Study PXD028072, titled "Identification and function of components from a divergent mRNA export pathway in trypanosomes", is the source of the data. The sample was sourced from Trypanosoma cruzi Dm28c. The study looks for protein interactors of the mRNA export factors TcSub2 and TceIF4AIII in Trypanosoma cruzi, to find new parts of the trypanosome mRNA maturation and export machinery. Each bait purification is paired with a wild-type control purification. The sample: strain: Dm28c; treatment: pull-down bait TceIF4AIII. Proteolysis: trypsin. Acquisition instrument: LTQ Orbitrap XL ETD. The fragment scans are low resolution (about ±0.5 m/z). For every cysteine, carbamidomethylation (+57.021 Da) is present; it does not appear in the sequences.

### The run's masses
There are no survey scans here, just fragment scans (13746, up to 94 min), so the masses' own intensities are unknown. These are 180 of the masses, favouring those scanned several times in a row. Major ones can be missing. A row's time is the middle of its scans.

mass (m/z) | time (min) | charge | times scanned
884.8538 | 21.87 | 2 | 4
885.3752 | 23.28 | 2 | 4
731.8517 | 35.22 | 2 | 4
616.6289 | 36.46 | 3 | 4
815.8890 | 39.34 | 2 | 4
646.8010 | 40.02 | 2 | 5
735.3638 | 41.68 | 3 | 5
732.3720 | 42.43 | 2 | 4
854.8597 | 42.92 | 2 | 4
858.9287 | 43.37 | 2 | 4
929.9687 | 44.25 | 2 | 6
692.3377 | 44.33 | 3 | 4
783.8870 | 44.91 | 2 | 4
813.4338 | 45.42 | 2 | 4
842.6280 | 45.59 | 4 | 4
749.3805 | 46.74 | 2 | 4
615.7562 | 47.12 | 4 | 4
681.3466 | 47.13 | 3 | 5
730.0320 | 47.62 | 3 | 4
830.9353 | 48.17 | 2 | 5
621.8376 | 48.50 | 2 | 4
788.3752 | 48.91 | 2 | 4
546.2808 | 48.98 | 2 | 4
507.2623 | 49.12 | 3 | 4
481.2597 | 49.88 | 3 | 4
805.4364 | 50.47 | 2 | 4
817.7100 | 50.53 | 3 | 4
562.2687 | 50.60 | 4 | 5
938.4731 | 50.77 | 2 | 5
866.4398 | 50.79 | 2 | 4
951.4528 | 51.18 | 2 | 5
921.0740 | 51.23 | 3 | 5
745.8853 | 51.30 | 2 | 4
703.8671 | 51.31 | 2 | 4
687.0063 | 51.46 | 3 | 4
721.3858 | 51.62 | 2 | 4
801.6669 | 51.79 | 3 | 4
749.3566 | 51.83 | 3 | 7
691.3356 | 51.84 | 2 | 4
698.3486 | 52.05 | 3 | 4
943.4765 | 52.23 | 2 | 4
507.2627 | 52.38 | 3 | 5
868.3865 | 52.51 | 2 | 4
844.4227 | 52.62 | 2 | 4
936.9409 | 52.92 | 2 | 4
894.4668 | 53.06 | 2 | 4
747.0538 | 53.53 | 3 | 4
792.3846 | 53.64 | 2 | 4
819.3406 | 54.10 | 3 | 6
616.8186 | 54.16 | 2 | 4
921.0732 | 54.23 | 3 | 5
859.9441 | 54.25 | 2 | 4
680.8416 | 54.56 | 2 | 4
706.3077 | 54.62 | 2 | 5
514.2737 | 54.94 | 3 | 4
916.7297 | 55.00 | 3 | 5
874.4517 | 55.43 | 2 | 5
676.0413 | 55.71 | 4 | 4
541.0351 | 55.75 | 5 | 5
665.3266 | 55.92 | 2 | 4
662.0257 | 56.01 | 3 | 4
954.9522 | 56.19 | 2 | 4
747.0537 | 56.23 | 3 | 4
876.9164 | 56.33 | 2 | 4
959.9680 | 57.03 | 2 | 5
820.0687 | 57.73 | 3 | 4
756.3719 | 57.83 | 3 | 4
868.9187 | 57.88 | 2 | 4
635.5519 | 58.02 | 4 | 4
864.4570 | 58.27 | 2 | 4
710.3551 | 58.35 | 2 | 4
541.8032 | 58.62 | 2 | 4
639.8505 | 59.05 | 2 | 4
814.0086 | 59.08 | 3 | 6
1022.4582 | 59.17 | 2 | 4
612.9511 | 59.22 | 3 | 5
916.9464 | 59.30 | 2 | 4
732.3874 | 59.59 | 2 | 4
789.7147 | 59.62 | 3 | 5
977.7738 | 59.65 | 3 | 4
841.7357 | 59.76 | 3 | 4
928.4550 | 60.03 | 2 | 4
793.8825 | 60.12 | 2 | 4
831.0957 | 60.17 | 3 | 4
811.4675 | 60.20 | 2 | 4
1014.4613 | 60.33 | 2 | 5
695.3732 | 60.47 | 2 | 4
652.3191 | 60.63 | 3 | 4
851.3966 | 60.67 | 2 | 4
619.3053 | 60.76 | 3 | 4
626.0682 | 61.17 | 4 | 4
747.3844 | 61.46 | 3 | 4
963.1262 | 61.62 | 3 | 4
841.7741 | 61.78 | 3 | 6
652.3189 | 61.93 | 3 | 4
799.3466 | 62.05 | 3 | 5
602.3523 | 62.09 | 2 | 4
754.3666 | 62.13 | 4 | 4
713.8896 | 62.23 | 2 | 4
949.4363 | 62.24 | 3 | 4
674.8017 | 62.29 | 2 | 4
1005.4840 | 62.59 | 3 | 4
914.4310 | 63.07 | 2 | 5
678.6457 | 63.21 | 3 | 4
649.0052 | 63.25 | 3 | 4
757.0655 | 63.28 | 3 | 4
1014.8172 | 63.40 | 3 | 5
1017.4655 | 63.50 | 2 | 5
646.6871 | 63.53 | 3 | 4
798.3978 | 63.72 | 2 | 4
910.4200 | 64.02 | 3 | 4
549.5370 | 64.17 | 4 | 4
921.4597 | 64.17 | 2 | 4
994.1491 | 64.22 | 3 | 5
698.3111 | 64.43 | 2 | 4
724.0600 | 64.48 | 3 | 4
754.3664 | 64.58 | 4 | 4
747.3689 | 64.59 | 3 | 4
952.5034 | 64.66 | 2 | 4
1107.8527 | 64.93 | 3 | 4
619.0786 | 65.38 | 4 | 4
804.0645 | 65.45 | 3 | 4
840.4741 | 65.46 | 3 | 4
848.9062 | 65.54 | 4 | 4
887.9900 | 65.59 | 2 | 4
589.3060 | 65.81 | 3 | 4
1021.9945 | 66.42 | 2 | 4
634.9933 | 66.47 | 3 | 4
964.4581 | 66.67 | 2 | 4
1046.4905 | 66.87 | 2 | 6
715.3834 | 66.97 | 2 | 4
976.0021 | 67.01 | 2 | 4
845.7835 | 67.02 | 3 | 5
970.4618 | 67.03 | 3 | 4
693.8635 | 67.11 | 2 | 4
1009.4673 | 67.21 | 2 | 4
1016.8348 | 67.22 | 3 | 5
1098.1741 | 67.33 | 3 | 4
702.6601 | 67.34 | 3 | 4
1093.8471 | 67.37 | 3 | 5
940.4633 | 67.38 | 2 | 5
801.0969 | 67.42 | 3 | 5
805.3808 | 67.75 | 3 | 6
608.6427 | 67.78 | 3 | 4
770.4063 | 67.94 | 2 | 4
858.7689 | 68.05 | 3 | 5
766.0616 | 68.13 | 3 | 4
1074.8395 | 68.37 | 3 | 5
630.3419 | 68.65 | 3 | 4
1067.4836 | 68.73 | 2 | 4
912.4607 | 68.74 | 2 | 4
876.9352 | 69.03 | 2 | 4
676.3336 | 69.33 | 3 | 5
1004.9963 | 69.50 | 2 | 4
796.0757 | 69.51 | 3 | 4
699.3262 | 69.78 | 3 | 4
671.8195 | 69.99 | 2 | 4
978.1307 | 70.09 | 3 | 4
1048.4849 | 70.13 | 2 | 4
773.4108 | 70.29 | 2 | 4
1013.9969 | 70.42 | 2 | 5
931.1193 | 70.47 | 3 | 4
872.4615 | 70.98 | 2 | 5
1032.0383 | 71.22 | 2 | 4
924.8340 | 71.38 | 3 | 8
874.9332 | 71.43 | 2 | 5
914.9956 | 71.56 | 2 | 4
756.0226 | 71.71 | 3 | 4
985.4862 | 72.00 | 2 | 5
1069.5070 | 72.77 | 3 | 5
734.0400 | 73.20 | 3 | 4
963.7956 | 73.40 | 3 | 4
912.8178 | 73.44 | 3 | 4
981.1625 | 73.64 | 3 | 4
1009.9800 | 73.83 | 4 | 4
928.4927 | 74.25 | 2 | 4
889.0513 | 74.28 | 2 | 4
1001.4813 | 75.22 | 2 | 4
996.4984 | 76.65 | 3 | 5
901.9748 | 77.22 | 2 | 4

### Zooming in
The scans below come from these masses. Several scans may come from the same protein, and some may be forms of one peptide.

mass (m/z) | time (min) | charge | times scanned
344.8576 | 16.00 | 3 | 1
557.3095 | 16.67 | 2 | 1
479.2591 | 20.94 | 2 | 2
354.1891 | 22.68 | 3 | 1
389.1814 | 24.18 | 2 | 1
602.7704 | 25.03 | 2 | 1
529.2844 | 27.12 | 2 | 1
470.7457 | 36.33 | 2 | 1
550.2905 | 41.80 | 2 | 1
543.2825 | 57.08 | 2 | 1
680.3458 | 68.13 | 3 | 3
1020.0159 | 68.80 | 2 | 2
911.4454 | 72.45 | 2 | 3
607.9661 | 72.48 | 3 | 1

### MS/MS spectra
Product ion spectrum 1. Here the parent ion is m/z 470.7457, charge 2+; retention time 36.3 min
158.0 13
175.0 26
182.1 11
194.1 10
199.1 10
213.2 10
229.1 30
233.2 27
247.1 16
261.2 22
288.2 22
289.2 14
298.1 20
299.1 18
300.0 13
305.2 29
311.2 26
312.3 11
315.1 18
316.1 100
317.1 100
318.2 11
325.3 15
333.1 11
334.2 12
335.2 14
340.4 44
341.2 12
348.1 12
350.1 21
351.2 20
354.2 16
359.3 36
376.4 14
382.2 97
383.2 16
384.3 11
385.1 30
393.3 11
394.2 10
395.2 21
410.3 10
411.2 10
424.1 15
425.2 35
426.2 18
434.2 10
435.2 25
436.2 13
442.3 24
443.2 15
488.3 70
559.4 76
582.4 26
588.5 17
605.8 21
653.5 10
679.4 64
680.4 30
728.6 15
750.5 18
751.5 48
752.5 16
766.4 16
Fragment ions:
y1 +R 175.0
y2 +L 288.2
y3 +A 359.3
y4 +E 488.3
y5 +A 559.4
y6(2+) +A 316.1
b3 +[Gln->pyro-Glu]-QQA 311.2
b4 +A 382.2
b8 766.4
b5-18 435.2
b4+i 383.2
Proposed sequence: [Gln->pyro-Glu]-QQAAAEALR (firm)
From: NTF2 domain-containing protein (C3747_271g40, A0A2V2VFX3)

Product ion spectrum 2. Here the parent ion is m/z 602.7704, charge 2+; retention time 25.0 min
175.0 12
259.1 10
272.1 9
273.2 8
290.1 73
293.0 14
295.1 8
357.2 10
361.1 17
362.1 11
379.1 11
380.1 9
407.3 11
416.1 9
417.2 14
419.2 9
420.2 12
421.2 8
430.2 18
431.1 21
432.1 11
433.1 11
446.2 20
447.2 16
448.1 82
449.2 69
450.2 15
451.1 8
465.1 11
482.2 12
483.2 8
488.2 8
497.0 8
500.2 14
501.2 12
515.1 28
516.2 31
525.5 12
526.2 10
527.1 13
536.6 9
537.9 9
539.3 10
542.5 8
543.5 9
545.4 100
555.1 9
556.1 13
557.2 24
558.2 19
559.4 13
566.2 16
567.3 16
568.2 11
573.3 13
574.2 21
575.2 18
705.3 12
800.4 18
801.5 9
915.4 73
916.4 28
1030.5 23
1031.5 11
Fragment ions:
y1 +R 175.0
y2 +D 290.1
y5 +WND 705.3
y8(2+) +RVE 545.4
b2 +DR 272.1
b4 +VE 500.2
b6 +WN 800.4
b7 +D 915.4
b8 +D 1030.5
b4-18 482.2
b6+i 801.5
b8+i 1031.5
Proposed sequence: DRVEWNDDR (firm)
From: NTF2 domain-containing protein (C3747_271g40, A0A2V2VFX3)

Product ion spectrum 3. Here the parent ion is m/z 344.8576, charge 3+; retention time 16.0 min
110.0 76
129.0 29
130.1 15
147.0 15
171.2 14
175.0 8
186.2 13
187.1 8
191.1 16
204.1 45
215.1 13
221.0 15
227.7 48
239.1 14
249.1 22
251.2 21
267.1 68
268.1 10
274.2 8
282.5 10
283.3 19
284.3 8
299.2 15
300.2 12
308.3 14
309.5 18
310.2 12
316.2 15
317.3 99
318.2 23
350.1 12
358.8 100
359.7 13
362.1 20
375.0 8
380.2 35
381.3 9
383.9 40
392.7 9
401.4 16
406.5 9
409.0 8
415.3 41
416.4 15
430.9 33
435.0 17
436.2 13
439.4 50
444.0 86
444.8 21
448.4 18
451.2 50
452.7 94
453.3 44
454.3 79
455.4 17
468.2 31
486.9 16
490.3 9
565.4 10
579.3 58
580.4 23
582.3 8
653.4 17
Fragment ions:
y2 +GK 204.1
y3 +L 317.3
y4 +H 454.3
y4(2+) 227.7
y5 +Q 582.3
y6 +A 653.4
y7(2+) +I 383.9
y8(2+) +E 448.4
b2 +HE 267.1
b3 +I 380.2
b4 +A 451.2
b5 +Q 579.3
b6(2+) +H 358.8
b7(2+) +L 415.3
b8(2+) +G 444.0
y2-18 186.2
b2-18 249.1
a2 239.1
y3-18 or y8(3+) 299.2
imm. H 110.0
b3+i 381.3
y4+i 455.4
b5+i 580.4
Proposed sequence: HEIAQHLGK (firm)
From: NTF2 domain-containing protein (C3747_271g40, A0A2V2VFX3)

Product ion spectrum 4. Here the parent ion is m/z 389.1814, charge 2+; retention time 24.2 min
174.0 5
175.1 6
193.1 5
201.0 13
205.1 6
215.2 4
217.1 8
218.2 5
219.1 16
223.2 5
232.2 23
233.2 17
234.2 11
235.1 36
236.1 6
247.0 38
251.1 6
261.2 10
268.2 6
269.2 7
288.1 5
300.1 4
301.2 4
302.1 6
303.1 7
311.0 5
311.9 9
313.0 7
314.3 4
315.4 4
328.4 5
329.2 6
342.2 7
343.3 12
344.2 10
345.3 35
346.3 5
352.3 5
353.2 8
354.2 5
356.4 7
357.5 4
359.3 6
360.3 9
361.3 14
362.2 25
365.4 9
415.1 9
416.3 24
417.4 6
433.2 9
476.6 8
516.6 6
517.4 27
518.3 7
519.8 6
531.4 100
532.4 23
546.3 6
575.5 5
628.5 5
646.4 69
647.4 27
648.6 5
Fragment ions:
y1 +R 175.1
y2 +G 232.2
y3 +L 345.3
y4 +A 416.3
y5 +D 531.4
y6 +D 646.4
b2 +MD 247.0
b3 +D 362.2
b4 +A 433.2
b5 +L 546.3
y2-17 215.2
b4-18 415.1
a2 219.1
y4+i 417.4
y5+i 532.4
y6+i 647.4
Proposed sequence: MDDALGR (firm)
From: NTF2 domain-containing protein (C3747_271g40, A0A2V2VFX3)

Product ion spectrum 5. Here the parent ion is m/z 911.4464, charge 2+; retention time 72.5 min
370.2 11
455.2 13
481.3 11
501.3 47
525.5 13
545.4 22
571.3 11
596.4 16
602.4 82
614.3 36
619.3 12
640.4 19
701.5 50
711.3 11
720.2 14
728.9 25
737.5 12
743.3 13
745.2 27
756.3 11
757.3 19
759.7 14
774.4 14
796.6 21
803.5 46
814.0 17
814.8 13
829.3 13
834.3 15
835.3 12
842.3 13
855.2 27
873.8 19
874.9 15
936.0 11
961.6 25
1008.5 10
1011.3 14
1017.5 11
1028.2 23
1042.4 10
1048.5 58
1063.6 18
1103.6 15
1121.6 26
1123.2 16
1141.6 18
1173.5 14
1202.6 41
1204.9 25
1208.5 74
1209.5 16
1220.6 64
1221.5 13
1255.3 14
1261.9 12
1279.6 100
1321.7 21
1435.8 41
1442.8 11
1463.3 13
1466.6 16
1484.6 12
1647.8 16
Fragment ions:
y3 +YYR 501.3
y4 +T 602.4
y5 +V 701.5
y7 +FL 961.6
y8 +S 1048.5
y9 +C 1208.5
y10 +A 1279.6
y10(2+) 640.4
y12 +GV 1435.8
y14(2+) +VA 803.5
b7 614.3
b8 +C 774.4
b10 +SF 1008.5
b11 +L 1121.6
b12 +V 1220.6
b13 +T 1321.7
b14 +Y 1484.6
b15 +Y 1647.8
y6-18 796.6
b7-18 596.4
b8-18 756.3
b11-18 1103.6
b12-18 1202.6
b14-18 1466.6
y9+i 1209.5
b12+i 1221.5
Proposed sequence: DTVAGVACSFLVTYYR (firm)
From: NTF2 domain-containing protein (C3747_271g40, A0A2V2VFX3)

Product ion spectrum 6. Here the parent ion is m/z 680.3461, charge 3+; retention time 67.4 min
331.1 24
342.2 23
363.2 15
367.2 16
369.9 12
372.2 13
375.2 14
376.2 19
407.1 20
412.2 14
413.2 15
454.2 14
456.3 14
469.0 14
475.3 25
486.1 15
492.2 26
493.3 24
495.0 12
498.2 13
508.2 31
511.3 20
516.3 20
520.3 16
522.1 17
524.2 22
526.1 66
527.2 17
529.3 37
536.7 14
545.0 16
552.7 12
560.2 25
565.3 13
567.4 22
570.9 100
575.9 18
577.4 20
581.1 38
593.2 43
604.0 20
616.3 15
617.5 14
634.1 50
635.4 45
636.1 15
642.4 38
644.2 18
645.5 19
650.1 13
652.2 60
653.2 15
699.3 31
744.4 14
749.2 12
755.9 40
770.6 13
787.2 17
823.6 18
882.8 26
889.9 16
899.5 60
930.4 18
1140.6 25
Fragment ions:
y4 581.1
y5 +Y 744.4
y7 +DA 930.4
y9 +PI 1140.6
y9(2+) 570.9
y13(2+) 755.9
b6 529.3
b7 +L 642.4
b6-18 511.3
b13-18(2+) 604.0
y12(2+) or b8 699.3
b10 or y16(2+) 899.5
Proposed sequence: AAVTSVLGAEPIDAYWYGR (firm)
From: a variant or close relative of NTF2 domain-containing protein (C3747_271g40, A0A2V2VFX3)

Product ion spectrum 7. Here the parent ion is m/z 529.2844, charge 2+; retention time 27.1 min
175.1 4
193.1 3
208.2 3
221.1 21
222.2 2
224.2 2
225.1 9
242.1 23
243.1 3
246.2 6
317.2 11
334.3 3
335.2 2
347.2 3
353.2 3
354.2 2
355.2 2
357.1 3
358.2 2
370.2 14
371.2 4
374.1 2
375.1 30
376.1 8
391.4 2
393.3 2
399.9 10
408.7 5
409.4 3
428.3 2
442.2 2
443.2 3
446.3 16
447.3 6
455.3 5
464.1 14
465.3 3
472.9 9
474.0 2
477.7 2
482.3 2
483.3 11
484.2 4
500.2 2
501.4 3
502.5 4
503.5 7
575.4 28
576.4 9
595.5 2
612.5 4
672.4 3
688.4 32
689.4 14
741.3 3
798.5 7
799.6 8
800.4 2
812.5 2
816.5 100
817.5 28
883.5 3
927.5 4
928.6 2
Fragment ions:
y1 +R 175.1
y2 +A 246.2
y3 +A 317.2
y4 +E 446.3
y5 +E 575.4
y6 +L 688.4
y7 +Q 816.5
y8(2+) +Q 472.9
b2 +LQ 242.1
b3 +Q 370.2
b4 +L 483.3
b5 +E 612.5
b6 +E 741.3
b7 +A 812.5
b8 +A 883.5
y4-18 428.3
y7-18 798.5
y7-18(2+) 399.9
y8-17 927.5
b2-18 224.2
b2-17 225.1
b3-17 353.2
b4-18 465.3
a4 455.3
b3+i 371.2
y4+i 447.3
b4+i 484.2
y5+i 576.4
y6+i 689.4
y7+i 817.5
y8-17+i 928.6
Proposed sequence: LQQLEEAAR (firm)
From: NTF2 domain-containing protein (C3747_271g40, A0A2V2VFX3)

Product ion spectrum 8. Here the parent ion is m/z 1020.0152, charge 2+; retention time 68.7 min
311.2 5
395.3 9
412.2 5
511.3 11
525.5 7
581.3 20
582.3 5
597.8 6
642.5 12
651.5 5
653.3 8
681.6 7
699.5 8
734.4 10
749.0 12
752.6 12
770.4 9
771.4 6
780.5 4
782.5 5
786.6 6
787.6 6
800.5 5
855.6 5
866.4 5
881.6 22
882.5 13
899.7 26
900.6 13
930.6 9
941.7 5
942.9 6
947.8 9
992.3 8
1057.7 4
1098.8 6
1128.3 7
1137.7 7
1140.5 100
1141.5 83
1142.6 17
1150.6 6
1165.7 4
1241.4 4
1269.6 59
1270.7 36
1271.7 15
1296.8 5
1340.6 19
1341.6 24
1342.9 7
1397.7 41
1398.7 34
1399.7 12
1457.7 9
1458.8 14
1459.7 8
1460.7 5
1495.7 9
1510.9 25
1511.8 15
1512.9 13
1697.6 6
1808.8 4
Same neutral mass as scan 6, at another charge. Shared peaks include scan 6's b7, y4, y7 and y9.
Fragment ions:
y3 +YGR 395.3
y4 +W 581.3
y7 +DAY 930.6
y9 +PI 1140.5
y10 +E 1269.6
y11 +A 1340.6
y12 +G 1397.7
y13 +L 1510.9
b7 642.5
b9 +GA 770.4
b15 1458.8
b5-18 412.2
b6-18 511.3
b8-18 681.6
b9-18 752.6
b10-18 881.6
b8 or y12(2+) 699.5
y16(2+) or b10 899.7
y4+i 582.3
b10-18+i 882.5
y9+i 1141.5
y10+i 1270.7
y12+i 1398.7
b15+i 1459.7
y13+i 1511.8
Proposed sequence: AAVTSVLGAEPIDAYWYGR (good)
From: a variant or close relative of NTF2 domain-containing protein (C3747_271g40, A0A2V2VFX3)

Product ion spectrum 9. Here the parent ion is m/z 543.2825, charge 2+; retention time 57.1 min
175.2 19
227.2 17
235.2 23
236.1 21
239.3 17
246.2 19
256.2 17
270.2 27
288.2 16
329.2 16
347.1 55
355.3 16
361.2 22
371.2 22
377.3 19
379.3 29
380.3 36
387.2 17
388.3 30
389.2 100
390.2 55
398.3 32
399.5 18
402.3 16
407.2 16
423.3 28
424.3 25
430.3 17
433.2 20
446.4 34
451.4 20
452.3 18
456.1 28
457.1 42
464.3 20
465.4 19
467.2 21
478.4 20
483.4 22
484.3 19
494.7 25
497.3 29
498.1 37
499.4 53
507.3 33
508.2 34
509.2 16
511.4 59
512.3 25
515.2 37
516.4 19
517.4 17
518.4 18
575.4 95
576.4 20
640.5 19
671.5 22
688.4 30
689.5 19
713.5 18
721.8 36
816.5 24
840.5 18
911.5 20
Against scan 7, this peptide measures about 28.00 Da heavier. Recurring here: scan 7's y1, y2, y4, y5, y6 and y7. Moved by the same mass: scan 7's b2 to 270.2, b3 to 398.3, b4 to 511.4, b5 to 640.5, b7 to 840.5.
Fragment ions:
y1 +R 175.2
y2 +A 246.2
y4 +EA 446.4
y5 +E 575.4
y5(2+) 288.2
y6 +L 688.4
y7 +Q 816.5
b2 +[Formyl]-LQ 270.2
b3 +Q 398.3
b4 +L 511.4
b5 +E 640.5
b7 +EA 840.5
b8 +A 911.5
b3-18 380.3
b4+i 512.3
y5+i 576.4
Proposed sequence: [Formyl]-LQQLEEAAR (good)
From: NTF2 domain-containing protein (C3747_271g40, A0A2V2VFX3)

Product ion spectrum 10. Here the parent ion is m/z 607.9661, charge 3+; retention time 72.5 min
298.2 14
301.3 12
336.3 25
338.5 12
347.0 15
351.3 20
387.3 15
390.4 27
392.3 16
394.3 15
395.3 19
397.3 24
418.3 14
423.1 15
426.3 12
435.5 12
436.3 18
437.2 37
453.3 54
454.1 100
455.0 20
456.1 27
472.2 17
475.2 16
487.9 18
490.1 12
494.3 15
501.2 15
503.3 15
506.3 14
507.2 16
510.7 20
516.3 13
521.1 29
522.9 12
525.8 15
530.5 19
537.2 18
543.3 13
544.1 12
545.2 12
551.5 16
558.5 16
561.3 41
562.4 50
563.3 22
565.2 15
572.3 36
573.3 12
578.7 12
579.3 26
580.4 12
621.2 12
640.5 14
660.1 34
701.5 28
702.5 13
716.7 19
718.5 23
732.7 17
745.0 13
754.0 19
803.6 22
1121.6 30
Same neutral mass as scan 5, in a different charge state and at about the same time. The peaks in common include that scan's b11, y3, y5, y10(2+) and y14(2+).
Fragment ions:
y3 +YYR 501.2
y5 +VT 701.5
y5(2+) 351.3
y10(2+) 640.5
y12(2+) +GV 718.5
y13(2+) +A 754.0
y14(2+) +V 803.6
b6 543.3
b11 1121.6
b11(2+) 561.3
b3-18 298.2
b5-18 426.3
y5+i 702.5
Proposed sequence: DTVAGVACSFLVTYYR (firm)
From: NTF2 domain-containing protein (C3747_271g40, A0A2V2VFX3)

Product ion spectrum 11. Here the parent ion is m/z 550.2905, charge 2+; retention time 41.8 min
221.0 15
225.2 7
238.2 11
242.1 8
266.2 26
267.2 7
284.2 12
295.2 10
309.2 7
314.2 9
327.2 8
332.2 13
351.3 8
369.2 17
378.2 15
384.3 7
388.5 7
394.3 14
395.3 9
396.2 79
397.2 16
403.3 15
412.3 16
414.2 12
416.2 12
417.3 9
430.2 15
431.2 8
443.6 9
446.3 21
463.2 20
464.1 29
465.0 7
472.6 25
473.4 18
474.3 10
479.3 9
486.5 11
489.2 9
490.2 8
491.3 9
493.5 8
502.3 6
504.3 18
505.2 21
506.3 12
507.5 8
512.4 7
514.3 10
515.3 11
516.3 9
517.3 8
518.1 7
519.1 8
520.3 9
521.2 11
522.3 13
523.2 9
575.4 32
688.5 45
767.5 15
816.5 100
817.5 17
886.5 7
Against scan 7, this peptide measures about 42.01 Da heavier. Shared peaks include that scan's y4, y5, y6 and y7. Shifted by that mass: that scan's b2 to 284.2, b3 to 412.3.
Fragment ions:
y4 446.3
y5 +E 575.4
y6 +L 688.5
y7 +Q 816.5
b2 +[Acetyl]-LQ 284.2
b3 +Q 412.3
b2-18 266.2
b3-18 394.3
a3 384.3
y7+i 817.5
Proposed sequence: [Acetyl]-LQQLEEAAR (fair)
From: NTF2 domain-containing protein (C3747_271g40, A0A2V2VFX3), if the peptide is right

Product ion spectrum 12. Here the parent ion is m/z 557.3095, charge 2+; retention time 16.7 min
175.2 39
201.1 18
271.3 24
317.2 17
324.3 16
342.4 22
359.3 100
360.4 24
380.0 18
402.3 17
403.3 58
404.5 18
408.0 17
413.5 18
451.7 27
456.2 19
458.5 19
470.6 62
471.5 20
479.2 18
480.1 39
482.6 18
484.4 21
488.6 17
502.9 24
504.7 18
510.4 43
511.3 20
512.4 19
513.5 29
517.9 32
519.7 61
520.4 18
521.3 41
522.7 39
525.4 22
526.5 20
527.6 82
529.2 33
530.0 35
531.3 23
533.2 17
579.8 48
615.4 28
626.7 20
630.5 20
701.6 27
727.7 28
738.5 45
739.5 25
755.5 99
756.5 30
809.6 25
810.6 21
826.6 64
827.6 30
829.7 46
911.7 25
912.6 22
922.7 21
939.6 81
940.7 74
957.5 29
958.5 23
Relative to scan 1, this peptide measures about 173.13 Da heavier. The peaks in common include scan 1's y1 and y3. Moved by the same mass: that scan's b3 to 484.4 (b4 here), b8 to 939.6 (b9 here).
Fragment ions:
y1 +R 175.2
y3 +AL 359.3
y6 +AAE 630.5
y7 +A 701.6
y8 +Q 829.7
b4 484.4
b7 +AAE 755.5
b8 +A 826.6
b9 +L 939.6
b7-17 738.5
b8-17 809.6
b9-17 922.7
a9 911.7
y2-17 or y5-18(2+) 271.3
y3-17 or y7-18(2+) 342.4
b9(2+) or y9-18(2+) 470.6
y3+i 360.4
b7-17+i 739.5
b7+i 756.5
b8+i 827.6
Proposed sequence: RQQAAAEALR (firm)
From: NTF2 domain-containing protein (C3747_271g40, A0A2V2VFX3)

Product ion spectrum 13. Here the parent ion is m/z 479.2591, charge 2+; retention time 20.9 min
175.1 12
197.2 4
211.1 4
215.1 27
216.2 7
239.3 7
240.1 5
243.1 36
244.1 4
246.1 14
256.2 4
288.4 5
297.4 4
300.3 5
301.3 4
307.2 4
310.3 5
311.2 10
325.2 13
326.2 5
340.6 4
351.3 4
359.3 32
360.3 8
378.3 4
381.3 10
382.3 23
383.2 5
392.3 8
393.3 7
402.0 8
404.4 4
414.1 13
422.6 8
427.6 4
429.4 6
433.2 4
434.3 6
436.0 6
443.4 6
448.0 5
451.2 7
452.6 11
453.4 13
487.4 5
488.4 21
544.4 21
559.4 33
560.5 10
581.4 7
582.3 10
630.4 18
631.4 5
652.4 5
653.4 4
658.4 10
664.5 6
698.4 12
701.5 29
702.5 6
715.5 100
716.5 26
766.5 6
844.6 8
Relative to scan 1, this peptide measures about 17.03 Da heavier. The peaks in common include that scan's y1, y2, y3, y4 and y5.
Fragment ions:
y1 +R 175.1
y2 +L 288.4
y3 +A 359.3
y4 +E 488.4
y5 +A 559.4
y6 +A 630.4
y7 +A 701.5
b2-18 239.3
b3-18 310.3
b3-17 311.2
b4-18 381.3
b4-17 382.3
b6-18 581.4
b6-17 582.3
b7-18 652.4
b8-17 766.5
a3 300.3
y3+i 360.3
b4-17+i 383.2
y5+i 560.5
y6+i 631.4
y7+i 702.5
Proposed sequence: QQAAAEALR (firm)
From: NTF2 domain-containing protein (C3747_271g40, A0A2V2VFX3)

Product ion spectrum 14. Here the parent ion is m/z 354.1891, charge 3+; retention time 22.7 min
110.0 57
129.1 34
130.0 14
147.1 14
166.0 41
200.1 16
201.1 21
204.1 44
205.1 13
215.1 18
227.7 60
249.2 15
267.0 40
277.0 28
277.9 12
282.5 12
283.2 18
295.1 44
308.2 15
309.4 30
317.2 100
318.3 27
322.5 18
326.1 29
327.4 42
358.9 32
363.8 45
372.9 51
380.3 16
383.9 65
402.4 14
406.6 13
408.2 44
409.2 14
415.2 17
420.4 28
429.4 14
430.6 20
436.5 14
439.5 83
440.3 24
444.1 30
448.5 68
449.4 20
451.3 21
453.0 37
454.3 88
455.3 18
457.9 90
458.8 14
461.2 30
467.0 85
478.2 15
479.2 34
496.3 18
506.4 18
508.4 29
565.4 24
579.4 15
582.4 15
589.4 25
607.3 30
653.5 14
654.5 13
Compared with scan 3, this peptide measures about 27.99 Da heavier. The peaks in common include scan 3's y2, y3, y4, y4(2+), y5, y7(2+) and y8(2+). Moved by the same mass, divided by the ion's charge: scan 3's b2 to 295.1, b3 to 408.2, b4 to 479.2, b5 to 607.3, b6(2+) to 372.9.
Fragment ions:
y1 +K 147.1
y2 +G 204.1
y3 +L 317.2
y4 +H 454.3
y4(2+) 227.7
y5 +Q 582.4
y6(2+) +A 327.4
y7(2+) +I 383.9
y8(2+) +E 448.5
b1 +[Formyl]-H 166.0
b2 +E 295.1
b3 +I 408.2
b4 +A 479.2
b5 +Q 607.3
b6(2+) +H 372.9
b7(2+) +L 429.4
b8(2+) +G 457.9
y1-18 129.1
b4-18 461.2
imm. H 110.0
b3+i 409.2
y4+i 455.3
Proposed sequence: [Formyl]-HEIAQHLGK (good)
From: NTF2 domain-containing protein (C3747_271g40, A0A2V2VFX3)

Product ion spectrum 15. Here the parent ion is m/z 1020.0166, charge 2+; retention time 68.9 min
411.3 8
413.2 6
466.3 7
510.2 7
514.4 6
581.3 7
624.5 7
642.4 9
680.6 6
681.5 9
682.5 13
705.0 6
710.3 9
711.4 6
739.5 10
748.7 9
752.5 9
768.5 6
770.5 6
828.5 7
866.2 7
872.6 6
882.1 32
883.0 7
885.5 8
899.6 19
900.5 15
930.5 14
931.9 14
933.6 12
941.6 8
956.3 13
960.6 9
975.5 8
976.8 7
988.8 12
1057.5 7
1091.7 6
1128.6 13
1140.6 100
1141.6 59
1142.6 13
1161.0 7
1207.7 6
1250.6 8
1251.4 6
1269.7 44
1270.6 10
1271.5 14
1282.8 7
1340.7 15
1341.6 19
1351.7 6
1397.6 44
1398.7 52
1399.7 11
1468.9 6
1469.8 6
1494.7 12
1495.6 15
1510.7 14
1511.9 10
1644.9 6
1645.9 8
Same neutral mass as scan 6, in a different charge state, but 2 min later. Recurring here: that scan's b7, y4, y7 and y9.
Fragment ions:
y4 581.3
y7 +DAY 930.5
y9 +PI 1140.6
y10 +E 1269.7
y11 +A 1340.7
y12 +G 1397.6
y13 +L 1510.7
b7 642.4
b9 +GA 770.5
b16 1644.9
y18-18(2+) 975.5
b7-18 624.5
b8-18 681.5
b8-17 682.5
b9-18 752.5
b12-18 1091.7
b13-17 1207.7
b10 or y16(2+) 899.6
y9+i 1141.6
y10+i 1270.6
Proposed sequence: AAVTSVLGAEPIDAYWYGR (good)
From: a variant or close relative of NTF2 domain-containing protein (C3747_271g40, A0A2V2VFX3)

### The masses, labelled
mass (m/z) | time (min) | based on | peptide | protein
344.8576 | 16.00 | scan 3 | HEIAQHLGK | NTF2 domain-containing protein (A0A2V2VFX3)
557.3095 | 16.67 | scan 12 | RQQAAAEALR | NTF2 domain-containing protein (A0A2V2VFX3)
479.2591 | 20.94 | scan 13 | QQAAAEALR | NTF2 domain-containing protein (A0A2V2VFX3)
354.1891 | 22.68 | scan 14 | [Formyl]-HEIAQHLGK | NTF2 domain-containing protein (A0A2V2VFX3)
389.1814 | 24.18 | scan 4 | MDDALGR | NTF2 domain-containing protein (A0A2V2VFX3)
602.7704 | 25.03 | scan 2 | DRVEWNDDR | NTF2 domain-containing protein (A0A2V2VFX3)
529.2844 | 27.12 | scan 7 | LQQLEEAAR | NTF2 domain-containing protein (A0A2V2VFX3)
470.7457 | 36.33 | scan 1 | [Gln->pyro-Glu]-QQAAAEALR | NTF2 domain-containing protein (A0A2V2VFX3)
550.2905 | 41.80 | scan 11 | [Acetyl]-LQQLEEAAR (uncertain) | NTF2 domain-containing protein (A0A2V2VFX3), if the peptide is right
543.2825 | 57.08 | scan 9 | [Formyl]-LQQLEEAAR | NTF2 domain-containing protein (A0A2V2VFX3)
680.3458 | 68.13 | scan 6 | AAVTSVLGAEPIDAYWYGR | a variant or close relative of NTF2 domain-containing protein (A0A2V2VFX3)
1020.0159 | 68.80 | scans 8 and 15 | AAVTSVLGAEPIDAYWYGR | a variant or close relative of NTF2 domain-containing protein (A0A2V2VFX3)
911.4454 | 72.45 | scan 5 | DTVAGVACSFLVTYYR | NTF2 domain-containing protein (A0A2V2VFX3)
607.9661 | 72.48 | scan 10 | DTVAGVACSFLVTYYR | NTF2 domain-containing protein (A0A2V2VFX3)

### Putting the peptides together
- Scans 1, 2, 3, 4, 5, 6, 7, 8, 9, 10, 12, 13, 14 and 15: 8 peptides of NTF2 domain-containing protein (C3747_271g40, A0A2V2VFX3) or of its close relatives. Scan 11 may belong here too.